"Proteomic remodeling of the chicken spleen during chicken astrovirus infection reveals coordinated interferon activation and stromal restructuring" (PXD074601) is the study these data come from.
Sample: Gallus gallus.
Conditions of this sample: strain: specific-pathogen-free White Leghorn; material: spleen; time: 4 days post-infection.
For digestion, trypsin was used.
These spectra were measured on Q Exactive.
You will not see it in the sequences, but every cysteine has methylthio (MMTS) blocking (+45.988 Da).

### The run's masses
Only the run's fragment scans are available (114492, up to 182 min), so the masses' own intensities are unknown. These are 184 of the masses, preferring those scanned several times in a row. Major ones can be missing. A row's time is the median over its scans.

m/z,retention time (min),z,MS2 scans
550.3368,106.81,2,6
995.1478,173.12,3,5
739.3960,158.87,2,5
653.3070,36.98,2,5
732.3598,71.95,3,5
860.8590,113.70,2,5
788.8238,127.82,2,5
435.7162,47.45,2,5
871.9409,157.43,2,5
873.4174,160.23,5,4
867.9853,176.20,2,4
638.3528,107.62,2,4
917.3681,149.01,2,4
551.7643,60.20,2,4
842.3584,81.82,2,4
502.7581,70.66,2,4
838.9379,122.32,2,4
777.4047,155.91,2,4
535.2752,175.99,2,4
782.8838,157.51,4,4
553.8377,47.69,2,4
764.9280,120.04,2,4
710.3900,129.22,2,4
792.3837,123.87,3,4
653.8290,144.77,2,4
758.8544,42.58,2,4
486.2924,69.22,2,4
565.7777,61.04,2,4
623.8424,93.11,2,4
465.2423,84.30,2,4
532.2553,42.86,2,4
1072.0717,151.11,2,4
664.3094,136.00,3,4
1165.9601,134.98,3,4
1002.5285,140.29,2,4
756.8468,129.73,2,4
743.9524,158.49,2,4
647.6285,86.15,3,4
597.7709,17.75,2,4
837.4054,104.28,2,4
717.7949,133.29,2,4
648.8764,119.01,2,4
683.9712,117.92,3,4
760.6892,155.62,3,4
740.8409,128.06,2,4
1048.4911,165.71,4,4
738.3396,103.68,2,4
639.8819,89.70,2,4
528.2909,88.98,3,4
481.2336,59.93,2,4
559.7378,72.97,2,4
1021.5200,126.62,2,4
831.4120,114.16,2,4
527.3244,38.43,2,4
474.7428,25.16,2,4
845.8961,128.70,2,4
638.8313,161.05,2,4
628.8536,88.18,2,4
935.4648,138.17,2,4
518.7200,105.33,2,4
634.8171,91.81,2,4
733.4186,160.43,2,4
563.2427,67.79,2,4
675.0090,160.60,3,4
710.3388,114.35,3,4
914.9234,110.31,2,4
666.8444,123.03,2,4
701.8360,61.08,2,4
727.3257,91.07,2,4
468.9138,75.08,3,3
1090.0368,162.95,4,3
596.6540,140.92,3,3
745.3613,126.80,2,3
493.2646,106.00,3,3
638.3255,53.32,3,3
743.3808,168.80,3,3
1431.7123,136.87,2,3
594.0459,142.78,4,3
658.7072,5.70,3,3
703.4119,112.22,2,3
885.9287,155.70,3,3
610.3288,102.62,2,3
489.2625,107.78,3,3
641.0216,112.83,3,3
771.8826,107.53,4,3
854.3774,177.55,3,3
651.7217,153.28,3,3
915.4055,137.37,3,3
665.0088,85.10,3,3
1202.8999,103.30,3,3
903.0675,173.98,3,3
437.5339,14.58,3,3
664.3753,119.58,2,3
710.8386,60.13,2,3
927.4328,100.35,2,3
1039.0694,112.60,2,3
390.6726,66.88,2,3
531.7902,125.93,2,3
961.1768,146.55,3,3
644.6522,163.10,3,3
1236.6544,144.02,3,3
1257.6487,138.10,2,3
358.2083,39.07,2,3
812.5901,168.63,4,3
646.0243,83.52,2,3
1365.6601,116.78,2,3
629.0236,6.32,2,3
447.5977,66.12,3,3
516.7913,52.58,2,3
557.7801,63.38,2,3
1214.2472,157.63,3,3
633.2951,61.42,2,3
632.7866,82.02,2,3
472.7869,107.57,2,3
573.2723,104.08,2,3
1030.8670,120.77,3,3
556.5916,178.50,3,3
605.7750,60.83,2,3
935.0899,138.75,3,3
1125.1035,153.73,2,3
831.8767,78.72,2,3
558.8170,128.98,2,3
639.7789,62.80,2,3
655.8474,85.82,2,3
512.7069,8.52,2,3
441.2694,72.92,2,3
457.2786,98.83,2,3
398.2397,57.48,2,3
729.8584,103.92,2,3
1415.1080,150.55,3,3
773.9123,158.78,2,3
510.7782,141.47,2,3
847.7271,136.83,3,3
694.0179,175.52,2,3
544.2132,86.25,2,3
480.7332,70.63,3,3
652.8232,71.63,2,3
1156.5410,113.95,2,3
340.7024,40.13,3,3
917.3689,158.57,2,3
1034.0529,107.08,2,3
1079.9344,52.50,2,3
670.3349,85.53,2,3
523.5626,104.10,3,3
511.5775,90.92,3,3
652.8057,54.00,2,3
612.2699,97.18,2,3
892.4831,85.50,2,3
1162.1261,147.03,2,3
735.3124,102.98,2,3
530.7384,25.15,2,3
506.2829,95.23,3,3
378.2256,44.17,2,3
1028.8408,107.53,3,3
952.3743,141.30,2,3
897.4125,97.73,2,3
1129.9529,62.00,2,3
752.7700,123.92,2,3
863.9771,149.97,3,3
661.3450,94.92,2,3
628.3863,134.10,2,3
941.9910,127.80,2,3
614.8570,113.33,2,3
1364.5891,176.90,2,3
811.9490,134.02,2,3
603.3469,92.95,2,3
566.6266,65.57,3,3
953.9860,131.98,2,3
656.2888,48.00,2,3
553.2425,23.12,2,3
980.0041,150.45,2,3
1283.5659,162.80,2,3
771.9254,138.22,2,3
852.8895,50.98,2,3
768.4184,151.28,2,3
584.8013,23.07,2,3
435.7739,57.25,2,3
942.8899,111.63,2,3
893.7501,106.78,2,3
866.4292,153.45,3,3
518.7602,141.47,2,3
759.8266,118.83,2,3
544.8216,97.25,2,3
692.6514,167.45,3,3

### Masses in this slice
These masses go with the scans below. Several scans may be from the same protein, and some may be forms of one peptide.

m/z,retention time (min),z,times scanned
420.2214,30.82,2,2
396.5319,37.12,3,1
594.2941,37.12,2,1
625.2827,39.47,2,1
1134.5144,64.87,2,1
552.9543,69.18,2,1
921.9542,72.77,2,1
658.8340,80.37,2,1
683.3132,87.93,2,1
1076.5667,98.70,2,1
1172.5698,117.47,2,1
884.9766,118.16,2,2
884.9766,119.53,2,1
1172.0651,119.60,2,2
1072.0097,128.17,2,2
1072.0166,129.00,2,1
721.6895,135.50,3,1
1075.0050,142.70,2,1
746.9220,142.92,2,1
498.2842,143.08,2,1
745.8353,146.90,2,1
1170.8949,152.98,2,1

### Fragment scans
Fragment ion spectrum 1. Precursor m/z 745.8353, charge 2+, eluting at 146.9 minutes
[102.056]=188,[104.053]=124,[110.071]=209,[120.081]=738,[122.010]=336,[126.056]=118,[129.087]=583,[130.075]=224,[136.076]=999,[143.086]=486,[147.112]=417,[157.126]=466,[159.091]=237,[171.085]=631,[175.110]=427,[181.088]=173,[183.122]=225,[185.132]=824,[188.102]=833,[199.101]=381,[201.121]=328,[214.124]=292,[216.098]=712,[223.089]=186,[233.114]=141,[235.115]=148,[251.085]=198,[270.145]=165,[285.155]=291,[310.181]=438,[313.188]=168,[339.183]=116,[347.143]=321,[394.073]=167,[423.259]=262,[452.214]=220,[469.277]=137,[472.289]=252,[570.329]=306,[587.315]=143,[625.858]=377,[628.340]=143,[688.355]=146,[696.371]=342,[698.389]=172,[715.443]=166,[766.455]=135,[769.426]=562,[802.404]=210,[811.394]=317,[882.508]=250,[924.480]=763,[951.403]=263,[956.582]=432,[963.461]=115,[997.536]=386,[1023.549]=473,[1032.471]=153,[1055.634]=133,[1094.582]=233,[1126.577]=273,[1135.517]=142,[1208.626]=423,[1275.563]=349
Rank 1: NTCEDIAQFLYK
Posterior probability: 99%
Explained peaks: {"y_1": 147.11, "y_2": 310.18, "y_3": 423.26, "y_4": 570.33, "y_5": 698.39, "y_6": 769.43, "y_7": 882.51, "y_8": 997.54, "y_9": 1126.58, "y_10": 1275.56, "b_2": 216.10, "a_2": 188.10, "int(IAQ)": 313.19, "int(CED)": 394.07, "immonium E": 102.06, "immonium F": 120.08, "immonium Y": 136.08}

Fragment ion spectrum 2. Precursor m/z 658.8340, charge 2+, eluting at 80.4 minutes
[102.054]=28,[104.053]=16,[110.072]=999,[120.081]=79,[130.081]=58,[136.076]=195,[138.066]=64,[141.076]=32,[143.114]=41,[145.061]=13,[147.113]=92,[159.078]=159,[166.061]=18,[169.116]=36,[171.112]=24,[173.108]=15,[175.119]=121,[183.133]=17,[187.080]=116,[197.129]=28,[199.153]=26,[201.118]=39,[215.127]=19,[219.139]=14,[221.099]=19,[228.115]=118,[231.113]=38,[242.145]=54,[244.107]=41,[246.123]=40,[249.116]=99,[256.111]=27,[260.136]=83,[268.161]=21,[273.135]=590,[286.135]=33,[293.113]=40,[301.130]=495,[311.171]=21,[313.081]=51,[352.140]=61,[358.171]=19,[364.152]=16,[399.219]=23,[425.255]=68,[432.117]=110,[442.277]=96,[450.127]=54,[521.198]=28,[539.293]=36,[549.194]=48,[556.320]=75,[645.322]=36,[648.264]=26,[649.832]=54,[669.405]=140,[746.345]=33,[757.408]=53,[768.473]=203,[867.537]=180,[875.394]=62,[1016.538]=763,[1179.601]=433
Rank 1: HYCVVLNPVAR
Posterior probability: 99%
Explained peaks: {"y_1": 175.12, "y_4": 442.28, "y_5": 556.32, "y_6": 669.41, "y_7": 768.47, "y_8": 867.54, "y_9": 1016.54, "y_10": 1179.60, "b_2": 301.13, "b_3": 450.13, "b_4": 549.19, "b_5": 648.26, "b_7": 875.39, "y_4-NH3": 425.26, "y_5-NH3": 539.29, "b_3-H2O": 432.12, "a_2": 273.14, "a_4": 521.20, "precursor-H2O^2": 649.83, "int(VA)": 171.11, "int(PV)": 197.13, "int(NPV)": 311.17, "immonium H": 110.07, "immonium Y": 136.08}

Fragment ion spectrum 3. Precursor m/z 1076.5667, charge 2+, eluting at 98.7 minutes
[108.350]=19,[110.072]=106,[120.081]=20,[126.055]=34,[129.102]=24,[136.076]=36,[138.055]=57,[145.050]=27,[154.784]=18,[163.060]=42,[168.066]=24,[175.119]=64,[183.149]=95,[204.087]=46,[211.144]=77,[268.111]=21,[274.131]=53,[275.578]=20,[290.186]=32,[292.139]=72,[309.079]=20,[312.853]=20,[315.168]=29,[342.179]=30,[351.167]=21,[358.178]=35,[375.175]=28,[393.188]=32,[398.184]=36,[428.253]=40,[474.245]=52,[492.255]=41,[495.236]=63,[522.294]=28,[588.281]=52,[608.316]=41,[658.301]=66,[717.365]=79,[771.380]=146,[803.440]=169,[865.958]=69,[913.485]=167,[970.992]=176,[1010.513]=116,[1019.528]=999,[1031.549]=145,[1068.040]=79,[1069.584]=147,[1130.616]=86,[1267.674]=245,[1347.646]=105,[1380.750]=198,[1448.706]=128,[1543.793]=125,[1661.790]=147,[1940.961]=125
Rank 1: IPPYHYIHVLDLNSNVTR via the M+1 peak
Posterior probability: 99%
Explained peaks: {"y_1": 175.12, "y_7": 803.44, "y_9": 1031.55, "y_10": 1130.62, "y_11": 1267.67, "y_12": 1380.75, "y_16^2": 970.99, "y_17^2": 1019.53, "b_2": 211.14, "b_5": 608.32, "b_6": 771.38, "y_17-H2O^2": 1010.51, "b_3-H2O": 290.19, "a_2": 183.15, "int(LNS)": 315.17, "int(PPY)": 358.18, "int(PYH)": 398.18, "int(PPYH)": 495.24, "int(PPYHY)": 658.30, "immonium H": 110.07, "immonium Y": 136.08}

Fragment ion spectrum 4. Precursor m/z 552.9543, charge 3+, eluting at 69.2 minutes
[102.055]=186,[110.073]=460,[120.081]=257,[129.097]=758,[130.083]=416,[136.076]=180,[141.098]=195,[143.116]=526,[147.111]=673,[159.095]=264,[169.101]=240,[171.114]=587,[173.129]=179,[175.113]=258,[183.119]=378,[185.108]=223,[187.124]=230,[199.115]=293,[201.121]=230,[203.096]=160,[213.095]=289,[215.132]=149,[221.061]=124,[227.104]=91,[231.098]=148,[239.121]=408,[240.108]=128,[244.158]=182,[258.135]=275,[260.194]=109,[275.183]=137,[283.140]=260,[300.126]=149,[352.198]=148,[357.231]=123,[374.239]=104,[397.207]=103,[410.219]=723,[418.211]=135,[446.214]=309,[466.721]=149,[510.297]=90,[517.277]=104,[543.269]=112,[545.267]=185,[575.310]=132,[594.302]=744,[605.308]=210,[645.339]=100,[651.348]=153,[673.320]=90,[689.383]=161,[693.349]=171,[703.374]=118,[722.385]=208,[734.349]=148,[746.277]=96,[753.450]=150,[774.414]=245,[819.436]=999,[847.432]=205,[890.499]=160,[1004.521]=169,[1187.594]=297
Rank 1: ISAPTPEEKEEWIK
Posterior probability: 90%
Explained peaks: {"y_1": 147.11, "y_2": 260.19, "y_4": 575.31, "y_9": 1187.59, "y_9^2": 594.30, "y_11^2": 693.35, "b_2": 201.12, "y_1-NH3": 130.08, "y_3-NH3^2": 215.13, "a_2": 173.13, "immonium E": 102.06}

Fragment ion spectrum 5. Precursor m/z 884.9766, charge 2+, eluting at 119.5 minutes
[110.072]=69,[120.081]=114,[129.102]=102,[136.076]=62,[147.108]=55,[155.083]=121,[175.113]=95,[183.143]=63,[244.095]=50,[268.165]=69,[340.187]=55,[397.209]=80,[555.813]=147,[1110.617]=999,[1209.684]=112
Rank 1: GPLEYVPPAEVTVLER
Posterior probability: 90%
Explained peaks: {"y_10": 1110.62, "y_10^2": 555.81, "y_11": 1209.68, "b_2": 155.08, "b_3": 268.17, "b_4": 397.21, "int(PLE)": 340.19, "immonium Y": 136.08}

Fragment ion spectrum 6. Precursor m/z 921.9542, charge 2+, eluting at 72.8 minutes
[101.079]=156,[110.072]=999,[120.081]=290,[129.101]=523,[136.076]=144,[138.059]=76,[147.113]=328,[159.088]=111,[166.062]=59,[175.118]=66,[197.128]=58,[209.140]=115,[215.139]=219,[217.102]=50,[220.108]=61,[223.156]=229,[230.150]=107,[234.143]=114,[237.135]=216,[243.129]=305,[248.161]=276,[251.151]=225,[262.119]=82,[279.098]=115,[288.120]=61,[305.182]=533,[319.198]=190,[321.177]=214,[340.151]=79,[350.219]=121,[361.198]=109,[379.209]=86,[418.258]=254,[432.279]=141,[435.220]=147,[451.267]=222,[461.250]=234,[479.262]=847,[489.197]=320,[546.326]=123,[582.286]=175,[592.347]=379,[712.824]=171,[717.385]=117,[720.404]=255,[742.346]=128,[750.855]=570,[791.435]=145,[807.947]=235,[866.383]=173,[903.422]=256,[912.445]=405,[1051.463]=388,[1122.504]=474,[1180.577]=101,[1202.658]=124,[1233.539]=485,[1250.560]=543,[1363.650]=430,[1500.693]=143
Rank 1: EIVHIQAGQCGNQIGTK via the M+1 peak
Posterior probability: 99%
Explained peaks: {"y_1": 147.11, "y_2": 248.16, "y_3": 305.18, "y_5": 546.33, "y_7": 717.39, "y_8": 866.38, "y_10": 1051.46, "y_11": 1122.50, "y_12": 1250.56, "y_13": 1363.65, "y_14": 1500.69, "y_14^2": 750.86, "b_2": 243.13, "b_4": 479.26, "b_5": 592.35, "b_6": 720.40, "b_7": 791.44, "b_13^2": 712.82, "y_1-H2O": 129.10, "y_2-H2O": 230.15, "y_12-NH3": 1233.54, "y_14-NH3^2": 742.35, "b_4-H2O": 461.25, "a_2": 215.14, "a_4": 451.27, "precursor-H2O^2": 912.45, "int(VH-CO)": 209.14, "int(HI-CO)": 223.16, "int(VH)": 237.14, "int(HI)": 251.15, "int(IVH)": 350.22, "int(HIQ)": 379.21, "immonium H": 110.07}

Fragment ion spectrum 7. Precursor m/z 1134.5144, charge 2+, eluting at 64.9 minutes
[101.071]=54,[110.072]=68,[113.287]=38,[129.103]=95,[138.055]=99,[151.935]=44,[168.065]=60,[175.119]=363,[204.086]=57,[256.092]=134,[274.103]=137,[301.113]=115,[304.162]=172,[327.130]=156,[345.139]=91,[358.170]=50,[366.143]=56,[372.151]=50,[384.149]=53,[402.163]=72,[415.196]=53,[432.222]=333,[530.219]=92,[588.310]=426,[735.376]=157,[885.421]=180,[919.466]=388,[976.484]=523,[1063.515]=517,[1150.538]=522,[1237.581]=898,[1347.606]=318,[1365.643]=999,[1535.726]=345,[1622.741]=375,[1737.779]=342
Rank 1: GDTAGQDSGIQSSSGPSFGVQER via the M+1 peak
Posterior probability: 99%
Explained peaks: {"y_1": 175.12, "y_2": 304.16, "y_3": 432.22, "y_5": 588.31, "y_6": 735.38, "y_8": 919.47, "y_9": 976.48, "y_10": 1063.52, "y_11": 1150.54, "y_12": 1237.58, "y_13": 1365.64, "y_15": 1535.73, "y_17": 1737.78, "b_3": 274.10, "b_4": 345.14, "b_5": 402.16, "b_6": 530.22, "y_3-NH3": 415.20, "y_13-H2O": 1347.61, "b_3-H2O": 256.09, "b_4-H2O": 327.13, "b_5-H2O": 384.15, "int(GQD)": 301.11, "int(TAGQ)": 358.17, "int(AGQD)": 372.15, "immonium Q": 101.07}

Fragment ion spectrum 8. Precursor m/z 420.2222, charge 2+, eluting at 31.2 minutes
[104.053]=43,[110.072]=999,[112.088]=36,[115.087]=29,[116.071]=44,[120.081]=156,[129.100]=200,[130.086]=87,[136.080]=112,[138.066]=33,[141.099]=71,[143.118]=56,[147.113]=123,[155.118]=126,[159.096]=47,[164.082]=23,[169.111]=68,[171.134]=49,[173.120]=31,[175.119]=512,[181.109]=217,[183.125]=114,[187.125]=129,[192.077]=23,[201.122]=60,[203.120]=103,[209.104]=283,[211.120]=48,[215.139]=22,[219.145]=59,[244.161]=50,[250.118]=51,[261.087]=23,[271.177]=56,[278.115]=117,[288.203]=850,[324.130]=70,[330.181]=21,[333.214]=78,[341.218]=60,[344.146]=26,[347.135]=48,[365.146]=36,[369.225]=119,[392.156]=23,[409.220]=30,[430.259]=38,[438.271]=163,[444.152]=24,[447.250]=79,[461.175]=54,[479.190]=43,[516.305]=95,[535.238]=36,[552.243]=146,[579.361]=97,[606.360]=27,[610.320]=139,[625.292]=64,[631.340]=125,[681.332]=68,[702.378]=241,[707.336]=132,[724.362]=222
Rank 1: HADLDIR
Posterior probability: 99%
Explained peaks: {"y_1": 175.12, "y_2": 288.20, "y_5": 631.34, "y_6": 702.38, "b_2": 209.10, "b_3": 324.13, "b_5": 552.24, "y_2-NH3": 271.18, "a_2": 181.11, "int(DLD)": 344.15, "immonium H": 110.07, "immonium R-NH3": 112.09}

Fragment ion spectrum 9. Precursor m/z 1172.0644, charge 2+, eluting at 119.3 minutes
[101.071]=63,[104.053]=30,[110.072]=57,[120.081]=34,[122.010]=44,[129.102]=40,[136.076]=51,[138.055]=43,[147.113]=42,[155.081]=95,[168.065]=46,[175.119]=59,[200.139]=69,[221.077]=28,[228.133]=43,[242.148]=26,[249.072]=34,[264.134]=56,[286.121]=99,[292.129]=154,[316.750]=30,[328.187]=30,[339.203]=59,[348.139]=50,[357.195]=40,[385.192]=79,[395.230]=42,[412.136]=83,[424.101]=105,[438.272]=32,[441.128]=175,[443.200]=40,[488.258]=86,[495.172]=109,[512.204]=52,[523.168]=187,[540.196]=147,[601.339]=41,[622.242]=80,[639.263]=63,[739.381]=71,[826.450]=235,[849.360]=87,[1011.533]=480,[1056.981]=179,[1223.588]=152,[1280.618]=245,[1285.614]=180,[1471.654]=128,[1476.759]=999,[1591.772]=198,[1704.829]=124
Rank 1: QYCVVLDPVGPN(+0.98)GQPQLGQQR
Posterior probability: 99%
Explained peaks: {"y_1": 175.12, "y_4": 488.26, "y_5": 601.34, "y_7": 826.45, "y_9": 1011.53, "y_11": 1223.59, "y_12": 1280.62, "y_14": 1476.76, "y_15": 1591.77, "b_2": 292.13, "b_3": 441.13, "b_4": 540.20, "b_5": 639.26, "b_3-NH3": 424.10, "b_4-NH3": 523.17, "b_5-NH3": 622.24, "b_7-H2O": 849.36, "a_1": 101.07, "a_2": 264.13, "int(GP)": 155.08, "int(CV-CO)": 221.08, "int(QL)": 242.15, "int(CV)": 249.07, "int(VLD)": 328.19, "int(PQL)": 339.20, "int(CVV)": 348.14, "int(YCV)": 412.14, "immonium Y": 136.08}

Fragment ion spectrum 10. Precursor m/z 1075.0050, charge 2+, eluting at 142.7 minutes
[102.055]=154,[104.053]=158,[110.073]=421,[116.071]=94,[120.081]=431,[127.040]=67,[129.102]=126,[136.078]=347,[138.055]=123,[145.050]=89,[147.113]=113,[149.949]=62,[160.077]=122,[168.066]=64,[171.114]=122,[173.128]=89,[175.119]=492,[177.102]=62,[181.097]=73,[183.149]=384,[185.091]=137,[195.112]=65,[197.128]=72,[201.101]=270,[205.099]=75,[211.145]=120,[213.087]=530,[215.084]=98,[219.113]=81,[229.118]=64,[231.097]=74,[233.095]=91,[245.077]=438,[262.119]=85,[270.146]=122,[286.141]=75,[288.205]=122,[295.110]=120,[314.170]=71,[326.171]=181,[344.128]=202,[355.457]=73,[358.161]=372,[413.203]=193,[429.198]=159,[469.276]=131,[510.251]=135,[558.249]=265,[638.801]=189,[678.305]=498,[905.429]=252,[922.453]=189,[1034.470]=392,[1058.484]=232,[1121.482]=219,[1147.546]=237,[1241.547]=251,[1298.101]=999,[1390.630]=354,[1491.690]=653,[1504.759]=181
Rank 1: DEIAEVTNEIENLGSTEER via the M+1 peak
Posterior probability: 99%
Explained peaks: {"y_1": 175.12, "y_6": 678.31, "y_8": 905.43, "y_9": 1034.47, "y_10": 1147.55, "y_11^2": 638.80, "y_12": 1390.63, "y_13": 1491.69, "b_2": 245.08, "b_3": 358.16, "b_4": 429.20, "b_5": 558.25, "int(EIA)": 314.17, "immonium E": 102.06}

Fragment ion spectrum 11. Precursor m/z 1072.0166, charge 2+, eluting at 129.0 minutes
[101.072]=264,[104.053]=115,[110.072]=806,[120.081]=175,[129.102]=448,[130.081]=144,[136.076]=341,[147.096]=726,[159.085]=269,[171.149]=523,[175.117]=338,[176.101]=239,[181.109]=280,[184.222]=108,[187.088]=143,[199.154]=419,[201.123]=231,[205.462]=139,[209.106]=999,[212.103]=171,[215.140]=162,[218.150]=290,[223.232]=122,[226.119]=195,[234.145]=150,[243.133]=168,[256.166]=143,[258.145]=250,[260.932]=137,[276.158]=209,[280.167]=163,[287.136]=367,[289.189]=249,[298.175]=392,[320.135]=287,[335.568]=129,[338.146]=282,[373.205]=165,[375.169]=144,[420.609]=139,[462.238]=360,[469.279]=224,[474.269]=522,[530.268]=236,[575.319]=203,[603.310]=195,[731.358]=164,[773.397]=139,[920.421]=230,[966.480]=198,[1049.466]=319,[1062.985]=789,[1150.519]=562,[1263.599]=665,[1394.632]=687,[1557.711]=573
Rank 1: VVTGQTYMLTESEELWEK
Posterior probability: 99%
Explained peaks: {"y_2": 276.16, "y_3": 462.24, "y_4": 575.32, "y_7": 920.42, "y_8": 1049.47, "y_9": 1150.52, "y_10": 1263.60, "y_11": 1394.63, "y_12": 1557.71, "y_1-H2O": 129.10, "y_2-H2O": 258.15, "b_7-H2O": 731.36, "a_2": 171.15, "precursor-H2O^2": 1062.99, "immonium Q": 101.07, "immonium M": 104.05, "immonium Y": 136.08}

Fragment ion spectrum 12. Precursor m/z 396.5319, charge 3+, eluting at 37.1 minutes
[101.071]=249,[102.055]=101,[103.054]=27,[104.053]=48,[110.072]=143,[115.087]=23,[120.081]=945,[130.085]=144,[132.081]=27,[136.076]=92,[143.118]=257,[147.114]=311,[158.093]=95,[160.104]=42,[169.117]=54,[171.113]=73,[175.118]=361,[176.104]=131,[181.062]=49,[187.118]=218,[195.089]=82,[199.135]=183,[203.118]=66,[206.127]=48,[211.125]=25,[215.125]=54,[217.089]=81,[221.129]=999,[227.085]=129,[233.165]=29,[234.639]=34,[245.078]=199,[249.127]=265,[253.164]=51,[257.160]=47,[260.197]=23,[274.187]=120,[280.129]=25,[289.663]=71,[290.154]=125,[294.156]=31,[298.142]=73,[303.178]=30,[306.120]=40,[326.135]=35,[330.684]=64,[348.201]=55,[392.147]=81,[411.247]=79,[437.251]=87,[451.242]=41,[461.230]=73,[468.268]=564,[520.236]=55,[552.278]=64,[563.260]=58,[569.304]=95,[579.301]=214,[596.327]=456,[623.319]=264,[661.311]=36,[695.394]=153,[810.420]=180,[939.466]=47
Rank 1: TFEDVQGHVR
Posterior probability: 99%
Explained peaks: {"y_1": 175.12, "y_2": 274.19, "y_3": 411.25, "y_3^2": 206.13, "y_4": 468.27, "y_4^2": 234.64, "y_5": 596.33, "y_6": 695.39, "y_6^2": 348.20, "y_7": 810.42, "y_8": 939.47, "b_2": 249.13, "y_1-NH3": 158.09, "y_2-NH3": 257.16, "y_4-NH3": 451.24, "y_5-NH3": 579.30, "y_5-NH3^2": 290.15, "y_8-H2O^2": 461.23, "a_2": 221.13, "int(GH)": 195.09, "int(ED)": 245.08, "int(GHV)": 294.16, "int(FED)": 392.15, "immonium Q": 101.07, "immonium E": 102.06, "immonium H": 110.07, "immonium F": 120.08}

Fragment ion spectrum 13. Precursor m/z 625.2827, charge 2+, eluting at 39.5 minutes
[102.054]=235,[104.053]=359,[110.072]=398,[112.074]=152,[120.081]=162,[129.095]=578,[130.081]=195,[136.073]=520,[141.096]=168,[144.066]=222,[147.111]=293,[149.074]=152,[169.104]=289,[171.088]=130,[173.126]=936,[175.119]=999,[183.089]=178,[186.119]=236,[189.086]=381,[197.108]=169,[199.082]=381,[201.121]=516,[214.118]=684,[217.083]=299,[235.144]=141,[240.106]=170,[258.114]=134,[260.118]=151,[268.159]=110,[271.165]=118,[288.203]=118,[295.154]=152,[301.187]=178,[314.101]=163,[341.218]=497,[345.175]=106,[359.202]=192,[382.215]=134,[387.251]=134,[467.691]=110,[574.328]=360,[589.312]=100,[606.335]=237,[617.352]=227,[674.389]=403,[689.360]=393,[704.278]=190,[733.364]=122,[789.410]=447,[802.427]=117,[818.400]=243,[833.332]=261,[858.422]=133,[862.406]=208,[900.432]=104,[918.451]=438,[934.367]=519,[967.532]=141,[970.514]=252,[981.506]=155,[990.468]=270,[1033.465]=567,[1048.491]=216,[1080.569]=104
Rank 1: DTDEDGTEVIR
Posterior probability: 99%
Explained peaks: {"y_1": 175.12, "y_2": 288.20, "y_5": 617.35, "y_6": 674.39, "y_7": 789.41, "y_8": 918.45, "y_9": 1033.47, "b_2": 217.08, "y_8-H2O": 900.43, "b_3-H2O": 314.10, "a_2": 189.09, "immonium E": 102.05}

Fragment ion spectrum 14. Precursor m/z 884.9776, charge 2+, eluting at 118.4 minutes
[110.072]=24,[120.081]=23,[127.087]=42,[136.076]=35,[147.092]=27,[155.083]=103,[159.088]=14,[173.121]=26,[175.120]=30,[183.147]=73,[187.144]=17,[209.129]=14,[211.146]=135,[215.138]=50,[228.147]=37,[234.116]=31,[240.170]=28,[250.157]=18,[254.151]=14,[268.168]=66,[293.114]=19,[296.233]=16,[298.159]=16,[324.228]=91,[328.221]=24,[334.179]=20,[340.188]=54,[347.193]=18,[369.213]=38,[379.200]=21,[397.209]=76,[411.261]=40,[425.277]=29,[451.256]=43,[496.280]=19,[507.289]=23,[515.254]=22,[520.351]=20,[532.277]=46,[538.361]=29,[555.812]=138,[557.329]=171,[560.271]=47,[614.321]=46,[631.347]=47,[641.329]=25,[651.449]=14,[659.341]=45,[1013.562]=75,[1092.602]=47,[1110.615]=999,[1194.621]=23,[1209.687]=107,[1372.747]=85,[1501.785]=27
The same precursor as scan 5. Shared peaks include scan 5's b_2, b_3, b_4, y_10, y_10^2 and y_11.
Rank 1: GPLEYVPPAEVTVLER
Posterior probability: 90%
Explained peaks: {"y_1": 175.12, "y_9": 1013.56, "y_9^2": 507.29, "y_10": 1110.62, "y_10^2": 555.81, "y_11": 1209.69, "y_12": 1372.75, "y_13": 1501.79, "b_2": 155.08, "b_3": 268.17, "b_4": 397.21, "b_5": 560.27, "b_6": 659.34, "y_10-H2O": 1092.60, "b_3-H2O": 250.16, "b_4-H2O": 379.20, "b_6-H2O": 641.33, "a_2": 127.09, "a_3": 240.17, "a_4": 369.21, "a_5": 532.28, "a_6": 631.35, "int(PL)": 211.15, "int(EY)": 293.11, "int(PLE)": 340.19, "immonium Y": 136.08}

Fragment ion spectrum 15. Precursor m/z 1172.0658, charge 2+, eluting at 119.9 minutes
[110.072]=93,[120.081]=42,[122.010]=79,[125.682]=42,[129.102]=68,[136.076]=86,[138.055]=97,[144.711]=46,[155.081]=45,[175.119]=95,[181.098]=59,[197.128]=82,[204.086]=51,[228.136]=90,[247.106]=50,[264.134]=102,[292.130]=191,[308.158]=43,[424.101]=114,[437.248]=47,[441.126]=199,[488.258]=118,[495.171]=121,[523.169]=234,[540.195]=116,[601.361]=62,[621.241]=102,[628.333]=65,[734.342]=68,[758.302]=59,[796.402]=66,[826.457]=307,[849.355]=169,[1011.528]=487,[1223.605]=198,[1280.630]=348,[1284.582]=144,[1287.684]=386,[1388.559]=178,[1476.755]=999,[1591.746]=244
The same precursor as scan 9. Shared peaks include scan 9's b_4, y_1, y_4, y_7, y_9, y_11, y_12 and y_14.
Rank 1: QYCVVLDPVGPN(+0.98)GQPQLGQQR
Posterior probability: 99%
Explained peaks: {"y_1": 175.12, "y_4": 488.26, "y_7": 826.46, "y_9": 1011.53, "y_11": 1223.61, "y_12": 1280.63, "y_14": 1476.76, "y_15^2": 796.40, "b_2": 292.13, "b_3": 441.13, "b_4": 540.20, "b_3-NH3": 424.10, "b_4-NH3": 523.17, "b_6-H2O": 734.34, "b_7-H2O": 849.36, "a_2": 264.13, "int(GP)": 155.08, "int(PV)": 197.13, "immonium Y": 136.08}

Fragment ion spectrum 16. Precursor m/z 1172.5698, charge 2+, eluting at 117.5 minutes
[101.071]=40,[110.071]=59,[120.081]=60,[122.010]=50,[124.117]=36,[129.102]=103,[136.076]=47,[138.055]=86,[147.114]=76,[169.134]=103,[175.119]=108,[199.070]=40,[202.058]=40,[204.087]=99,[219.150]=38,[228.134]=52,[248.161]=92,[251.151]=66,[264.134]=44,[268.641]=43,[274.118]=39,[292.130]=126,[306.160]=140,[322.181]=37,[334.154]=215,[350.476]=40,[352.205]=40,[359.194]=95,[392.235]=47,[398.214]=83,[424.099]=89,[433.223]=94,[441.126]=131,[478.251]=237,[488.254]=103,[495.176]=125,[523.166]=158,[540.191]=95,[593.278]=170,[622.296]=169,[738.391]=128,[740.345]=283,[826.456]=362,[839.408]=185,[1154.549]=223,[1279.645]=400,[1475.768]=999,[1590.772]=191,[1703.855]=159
Rank 1: QYCVVLDPVGPNGQPQLGQQR via the M+2 peak
Posterior probability: 99%
Explained peaks: {"y_1": 175.12, "y_4": 488.25, "y_7": 826.46, "y_12": 1279.65, "y_14": 1475.77, "y_14^2": 738.39, "y_15": 1590.77, "y_16": 1703.86, "b_2": 292.13, "b_3": 441.13, "b_4": 540.19, "b_2-H2O": 274.12, "b_3-NH3": 424.10, "b_4-NH3": 523.17, "a_1": 101.07, "a_2": 264.13, "int(PNGQPQ)": 622.30, "immonium Y": 136.08}

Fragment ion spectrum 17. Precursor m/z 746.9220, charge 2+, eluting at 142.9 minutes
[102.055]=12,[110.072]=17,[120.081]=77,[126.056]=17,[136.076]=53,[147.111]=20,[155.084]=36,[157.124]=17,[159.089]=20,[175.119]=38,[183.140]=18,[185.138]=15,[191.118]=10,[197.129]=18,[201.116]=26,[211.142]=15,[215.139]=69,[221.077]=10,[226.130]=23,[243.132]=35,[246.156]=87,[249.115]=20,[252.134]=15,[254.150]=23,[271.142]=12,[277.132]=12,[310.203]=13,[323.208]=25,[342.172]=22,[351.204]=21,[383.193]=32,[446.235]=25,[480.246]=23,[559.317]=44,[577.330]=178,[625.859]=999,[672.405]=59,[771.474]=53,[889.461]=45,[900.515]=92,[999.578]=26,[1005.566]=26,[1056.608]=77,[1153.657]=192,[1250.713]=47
Rank 1: ELPPGVEVLLAEAR
Posterior probability: 99%
Explained peaks: {"y_1": 175.12, "y_2": 246.16, "y_4": 446.24, "y_5": 559.32, "y_6": 672.41, "y_7": 771.47, "y_8": 900.52, "y_9": 999.58, "y_10": 1056.61, "y_11": 1153.66, "y_11^2": 577.33, "y_12": 1250.71, "y_12^2": 625.86, "b_2": 243.13, "a_1": 102.06, "a_2": 215.14, "int(LP)": 211.14, "int(PPG)": 252.13, "int(PGV)": 254.15, "int(PPGV)": 351.20, "int(PGVE)": 383.19, "int(PPGVE)": 480.25}

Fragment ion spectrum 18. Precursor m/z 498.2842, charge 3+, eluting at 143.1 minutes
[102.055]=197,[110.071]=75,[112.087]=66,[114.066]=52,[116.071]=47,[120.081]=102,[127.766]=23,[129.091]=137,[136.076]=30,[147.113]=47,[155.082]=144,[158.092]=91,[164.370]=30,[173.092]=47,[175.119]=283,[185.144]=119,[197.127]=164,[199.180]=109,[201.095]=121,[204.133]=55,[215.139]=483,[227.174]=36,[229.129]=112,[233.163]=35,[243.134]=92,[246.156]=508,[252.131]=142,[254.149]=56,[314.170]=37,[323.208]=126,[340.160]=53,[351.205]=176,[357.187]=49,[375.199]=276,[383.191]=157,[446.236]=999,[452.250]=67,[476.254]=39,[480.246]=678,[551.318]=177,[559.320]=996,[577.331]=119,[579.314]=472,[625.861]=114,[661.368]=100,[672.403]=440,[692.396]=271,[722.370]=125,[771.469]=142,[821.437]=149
The same neutral mass as scan 17, in a different charge state and at about the same time. The peaks in common include scan 17's y_1, y_2, y_4, y_5, y_6, y_7, y_11^2 and y_12^2.
Rank 1: ELPPGVEVLLAEAR
Posterior probability: 99%
Explained peaks: {"y_1": 175.12, "y_2": 246.16, "y_3": 375.20, "y_4": 446.24, "y_5": 559.32, "y_6": 672.40, "y_7": 771.47, "y_11^2": 577.33, "y_12^2": 625.86, "b_2": 243.13, "b_7": 722.37, "b_8": 821.44, "y_1-NH3": 158.09, "y_2-NH3": 229.13, "y_3-H2O": 357.19, "b_5-H2O": 476.25, "a_1": 102.06, "a_2": 215.14, "int(PG)": 155.08, "int(LL-CO)": 199.18, "int(LL)": 227.17, "int(PGV)": 254.15, "int(LAE)": 314.17, "int(PPGV)": 351.21, "int(PGVE)": 383.19, "int(PPGVE)": 480.25, "int(PPGVEV)": 579.31, "immonium R-NH3": 112.09}

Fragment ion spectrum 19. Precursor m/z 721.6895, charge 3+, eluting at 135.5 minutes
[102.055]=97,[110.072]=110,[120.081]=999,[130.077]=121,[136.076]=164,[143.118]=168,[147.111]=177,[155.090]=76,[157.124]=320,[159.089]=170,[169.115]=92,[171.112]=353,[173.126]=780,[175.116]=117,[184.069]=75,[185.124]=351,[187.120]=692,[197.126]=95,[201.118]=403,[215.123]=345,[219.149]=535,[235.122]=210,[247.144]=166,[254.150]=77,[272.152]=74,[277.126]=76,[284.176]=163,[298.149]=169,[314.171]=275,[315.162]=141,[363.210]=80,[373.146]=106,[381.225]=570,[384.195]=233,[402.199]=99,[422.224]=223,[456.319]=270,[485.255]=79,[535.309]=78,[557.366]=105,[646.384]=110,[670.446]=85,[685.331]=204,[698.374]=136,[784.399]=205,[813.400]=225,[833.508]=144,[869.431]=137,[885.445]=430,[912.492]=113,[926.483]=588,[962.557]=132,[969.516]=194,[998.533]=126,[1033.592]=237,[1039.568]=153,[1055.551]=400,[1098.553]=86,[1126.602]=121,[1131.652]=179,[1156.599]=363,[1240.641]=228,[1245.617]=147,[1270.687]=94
Rank 1: FVAGDEWLFEGPGTYIPHK
Posterior probability: 90%
Explained peaks: {"y_1": 147.11, "y_2": 284.18, "y_3": 381.23, "y_8": 912.49, "y_9": 969.52, "y_9^2": 485.26, "y_10": 1098.55, "y_11": 1245.62, "b_2": 247.14, "a_2": 219.15, "immonium E": 102.06, "immonium H": 110.07, "immonium F": 120.08, "immonium Y": 136.08, "immonium W": 159.09}
Probably mixed in: VALTGLTVAEYFR, 2+, precursor 720.40. Ions: b_2 171.11, y_5 685.33, y_6 784.40, y_7 885.45, y_8 998.53, y_9 1055.55, y_10 1156.60

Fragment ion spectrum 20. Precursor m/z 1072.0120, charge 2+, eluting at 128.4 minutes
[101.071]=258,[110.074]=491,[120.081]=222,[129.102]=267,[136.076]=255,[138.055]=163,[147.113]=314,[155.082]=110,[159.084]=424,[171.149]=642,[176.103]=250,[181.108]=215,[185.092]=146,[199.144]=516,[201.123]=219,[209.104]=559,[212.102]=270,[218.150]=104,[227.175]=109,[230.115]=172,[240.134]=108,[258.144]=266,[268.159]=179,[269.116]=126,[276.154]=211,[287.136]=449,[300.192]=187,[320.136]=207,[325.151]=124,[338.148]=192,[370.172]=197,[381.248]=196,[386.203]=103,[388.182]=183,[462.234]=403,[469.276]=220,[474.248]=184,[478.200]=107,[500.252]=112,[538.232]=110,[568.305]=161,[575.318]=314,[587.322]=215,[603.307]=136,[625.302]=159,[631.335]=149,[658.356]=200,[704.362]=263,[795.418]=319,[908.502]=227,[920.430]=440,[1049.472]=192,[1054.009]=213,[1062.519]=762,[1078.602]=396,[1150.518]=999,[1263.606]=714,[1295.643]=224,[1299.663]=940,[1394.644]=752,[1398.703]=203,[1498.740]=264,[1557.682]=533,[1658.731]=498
The same precursor as scan 11. Shared peaks include scan 11's y_2, y_3, y_4, y_7, y_8, y_9, y_10 and y_11.
Rank 1: VVTGQTYMLTESEELWEK
Posterior probability: 99%
Explained peaks: {"y_1": 147.11, "y_2": 276.15, "y_3": 462.23, "y_4": 575.32, "y_5": 704.36, "y_7": 920.43, "y_8": 1049.47, "y_9": 1150.52, "y_10": 1263.61, "y_11": 1394.64, "y_13": 1658.73, "b_2": 199.14, "b_3": 300.19, "y_1-H2O": 129.10, "y_2-H2O": 258.14, "b_6-H2O": 568.31, "a_2": 171.15, "int(TGQ)": 287.14, "int(VTGQ)": 386.20, "int(TGQT)": 388.18, "immonium Q": 101.07, "immonium Y": 136.08}

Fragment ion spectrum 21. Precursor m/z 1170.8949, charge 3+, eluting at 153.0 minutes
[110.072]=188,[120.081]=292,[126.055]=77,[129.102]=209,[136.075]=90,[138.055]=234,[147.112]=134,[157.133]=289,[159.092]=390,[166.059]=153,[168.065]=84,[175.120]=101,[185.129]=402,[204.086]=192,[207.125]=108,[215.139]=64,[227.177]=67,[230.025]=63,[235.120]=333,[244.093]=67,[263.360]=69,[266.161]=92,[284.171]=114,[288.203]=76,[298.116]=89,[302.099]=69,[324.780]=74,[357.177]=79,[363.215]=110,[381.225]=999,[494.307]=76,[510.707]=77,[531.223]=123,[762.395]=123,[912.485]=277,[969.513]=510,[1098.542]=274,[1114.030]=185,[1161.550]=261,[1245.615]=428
Rank 1: ALLDFEDEDGNKFVAGDEWLFEGPGTYIPHK via the M+1 peak
Posterior probability: 85%
Explained peaks: {"y_1": 147.11, "y_2": 284.17, "y_3": 381.23, "y_4": 494.31, "y_8": 912.49, "y_9": 969.51, "y_10": 1098.54, "y_11": 1245.62, "b_2": 185.13, "y_1-H2O": 129.10, "y_2-H2O": 266.16, "y_3-H2O": 363.22, "a_2": 157.13, "int(PH-CO)": 207.13, "int(PH)": 235.12, "int(AGD)": 244.09, "int(EDG)": 302.10, "immonium H": 110.07, "immonium F": 120.08, "immonium Y": 136.08, "immonium W": 159.09}

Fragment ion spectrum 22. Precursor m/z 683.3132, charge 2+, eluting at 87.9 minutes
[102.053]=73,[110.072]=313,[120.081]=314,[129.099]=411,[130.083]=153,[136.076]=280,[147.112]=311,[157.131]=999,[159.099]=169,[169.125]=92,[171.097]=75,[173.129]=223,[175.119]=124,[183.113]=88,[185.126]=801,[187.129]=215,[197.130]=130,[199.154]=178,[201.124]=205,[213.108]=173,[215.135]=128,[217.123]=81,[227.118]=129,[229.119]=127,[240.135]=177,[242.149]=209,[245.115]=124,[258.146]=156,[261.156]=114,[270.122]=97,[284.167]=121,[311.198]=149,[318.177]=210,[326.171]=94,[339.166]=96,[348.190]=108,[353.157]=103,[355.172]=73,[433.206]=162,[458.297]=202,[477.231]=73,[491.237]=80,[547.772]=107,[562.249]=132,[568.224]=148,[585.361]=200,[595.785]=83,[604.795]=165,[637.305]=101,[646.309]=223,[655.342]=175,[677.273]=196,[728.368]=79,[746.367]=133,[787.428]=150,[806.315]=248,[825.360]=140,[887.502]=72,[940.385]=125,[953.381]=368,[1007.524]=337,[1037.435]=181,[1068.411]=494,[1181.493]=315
Rank 1: ALLDFEDEDGNK
Posterior probability: 99%
Explained peaks: {"y_1": 147.11, "y_2": 261.16, "y_3": 318.18, "y_4": 433.21, "y_5": 562.25, "y_6": 677.27, "y_7": 806.32, "y_8": 953.38, "y_9": 1068.41, "y_10": 1181.49, "b_2": 185.13, "a_2": 157.13, "immonium F": 120.08}
Probably mixed in: TNHIGHTGYLNTVTVSPDGSLCASGGK, 4+, precursor 683.82. Ions: y_4 348.19, b_3 353.16, y_6 568.22, y_9 825.36, y_10 940.39, y_11 1037.44

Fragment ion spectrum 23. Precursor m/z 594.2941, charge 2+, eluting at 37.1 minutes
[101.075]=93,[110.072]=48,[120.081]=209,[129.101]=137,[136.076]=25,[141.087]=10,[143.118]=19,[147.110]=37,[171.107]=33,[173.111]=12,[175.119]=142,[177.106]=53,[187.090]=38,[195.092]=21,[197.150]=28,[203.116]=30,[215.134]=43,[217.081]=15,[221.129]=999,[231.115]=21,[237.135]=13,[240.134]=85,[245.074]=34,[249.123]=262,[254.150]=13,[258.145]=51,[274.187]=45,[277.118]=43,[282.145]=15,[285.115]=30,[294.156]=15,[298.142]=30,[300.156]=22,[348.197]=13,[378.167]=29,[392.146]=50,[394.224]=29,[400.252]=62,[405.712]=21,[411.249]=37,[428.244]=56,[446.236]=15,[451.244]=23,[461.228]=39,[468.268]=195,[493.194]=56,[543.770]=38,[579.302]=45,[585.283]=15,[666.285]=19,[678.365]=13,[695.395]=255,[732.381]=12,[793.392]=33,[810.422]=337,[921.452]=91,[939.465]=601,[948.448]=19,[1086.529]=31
Same neutral mass as scan 12, in a different charge state and at about the same time. Shared peaks include scan 12's y_1, y_2, y_3, y_4, y_6, y_6^2, y_7 and y_8.
Rank 1: TFEDVQGHVR
Posterior probability: 99%
Explained peaks: {"y_1": 175.12, "y_2": 274.19, "y_3": 411.25, "y_4": 468.27, "y_6": 695.40, "y_6^2": 348.20, "y_7": 810.42, "y_7^2": 405.71, "y_8": 939.47, "y_9": 1086.53, "y_9^2": 543.77, "b_2": 249.12, "b_3": 378.17, "b_4": 493.19, "y_3-NH3": 394.22, "y_4-NH3": 451.24, "y_5-NH3": 579.30, "y_6-NH3": 678.37, "y_7-NH3": 793.39, "y_8-H2O": 921.45, "y_8-H2O^2": 461.23, "b_2-H2O": 231.12, "a_2": 221.13, "precursor-H2O^2": 585.28, "int(HV)": 237.14, "int(FE)": 277.12, "int(GHV)": 294.16, "int(FED)": 392.15, "immonium H": 110.07, "immonium F": 120.08}

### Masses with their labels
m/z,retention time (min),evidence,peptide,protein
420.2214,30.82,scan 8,HADLDIR,MVP
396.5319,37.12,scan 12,TFEDVQGHVR,MVP
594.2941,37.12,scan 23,TFEDVQGHVR,MVP
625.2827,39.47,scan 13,DTDEDGTEVIR,MVP
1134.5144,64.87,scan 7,GDTAGQDSGIQSSSGPSFGVQER via the M+1 peak,MVP
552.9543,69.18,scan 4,ISAPTPEEKEEWIK,CYTH1
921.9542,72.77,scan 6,EIVHIQAGQCGNQIGTK via the M+1 peak,Tubulin beta-5 chain (P09653)
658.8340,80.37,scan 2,HYCVVLNPVAR,MVP
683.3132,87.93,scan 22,ALLDFEDEDGNK,MVP
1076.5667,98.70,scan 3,IPPYHYIHVLDLNSNVTR via the M+1 peak,MVP
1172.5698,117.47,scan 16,QYCVVLDPVGPNGQPQLGQQR via the M+2 peak,MVP
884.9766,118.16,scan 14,GPLEYVPPAEVTVLER,MVP
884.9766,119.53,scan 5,GPLEYVPPAEVTVLER,MVP
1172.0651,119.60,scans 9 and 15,QYCVVLDPVGPN(+0.98)GQPQLGQQR,MVP
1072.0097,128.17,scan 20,VVTGQTYMLTESEELWEK,MVP
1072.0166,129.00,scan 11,VVTGQTYMLTESEELWEK,MVP
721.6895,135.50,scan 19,FVAGDEWLFEGPGTYIPHK,MVP
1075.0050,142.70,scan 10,DEIAEVTNEIENLGSTEER via the M+1 peak,CYTH1
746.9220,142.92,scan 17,ELPPGVEVLLAEAR,MVP
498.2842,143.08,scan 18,ELPPGVEVLLAEAR,MVP
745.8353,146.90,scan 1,NTCEDIAQFLYK,CYTH1
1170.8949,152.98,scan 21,ALLDFEDEDGNKFVAGDEWLFEGPGTYIPHK via the M+1 peak,MVP

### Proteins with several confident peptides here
- Scans 1, 4 and 10: 3 peptides of Cytohesin 1 (CYTH1, A0A8V1ALE2). These scans cover residues 56-74, 109-120 and 373-386 of its 414 residues.
- Scans 2, 3, 5, 7, 8, 9, 11, 12, 13, 14, 15, 16, 17, 18, 19, 20, 21, 22 and 23: 13 peptides of Major vault protein (MVP, Q5ZMI4). These scans cover residues 8-25, 55-65, 83-89, 123-153, 232-241, 278-298, 340-350, 360-375 and 399-453 of its 849 residues.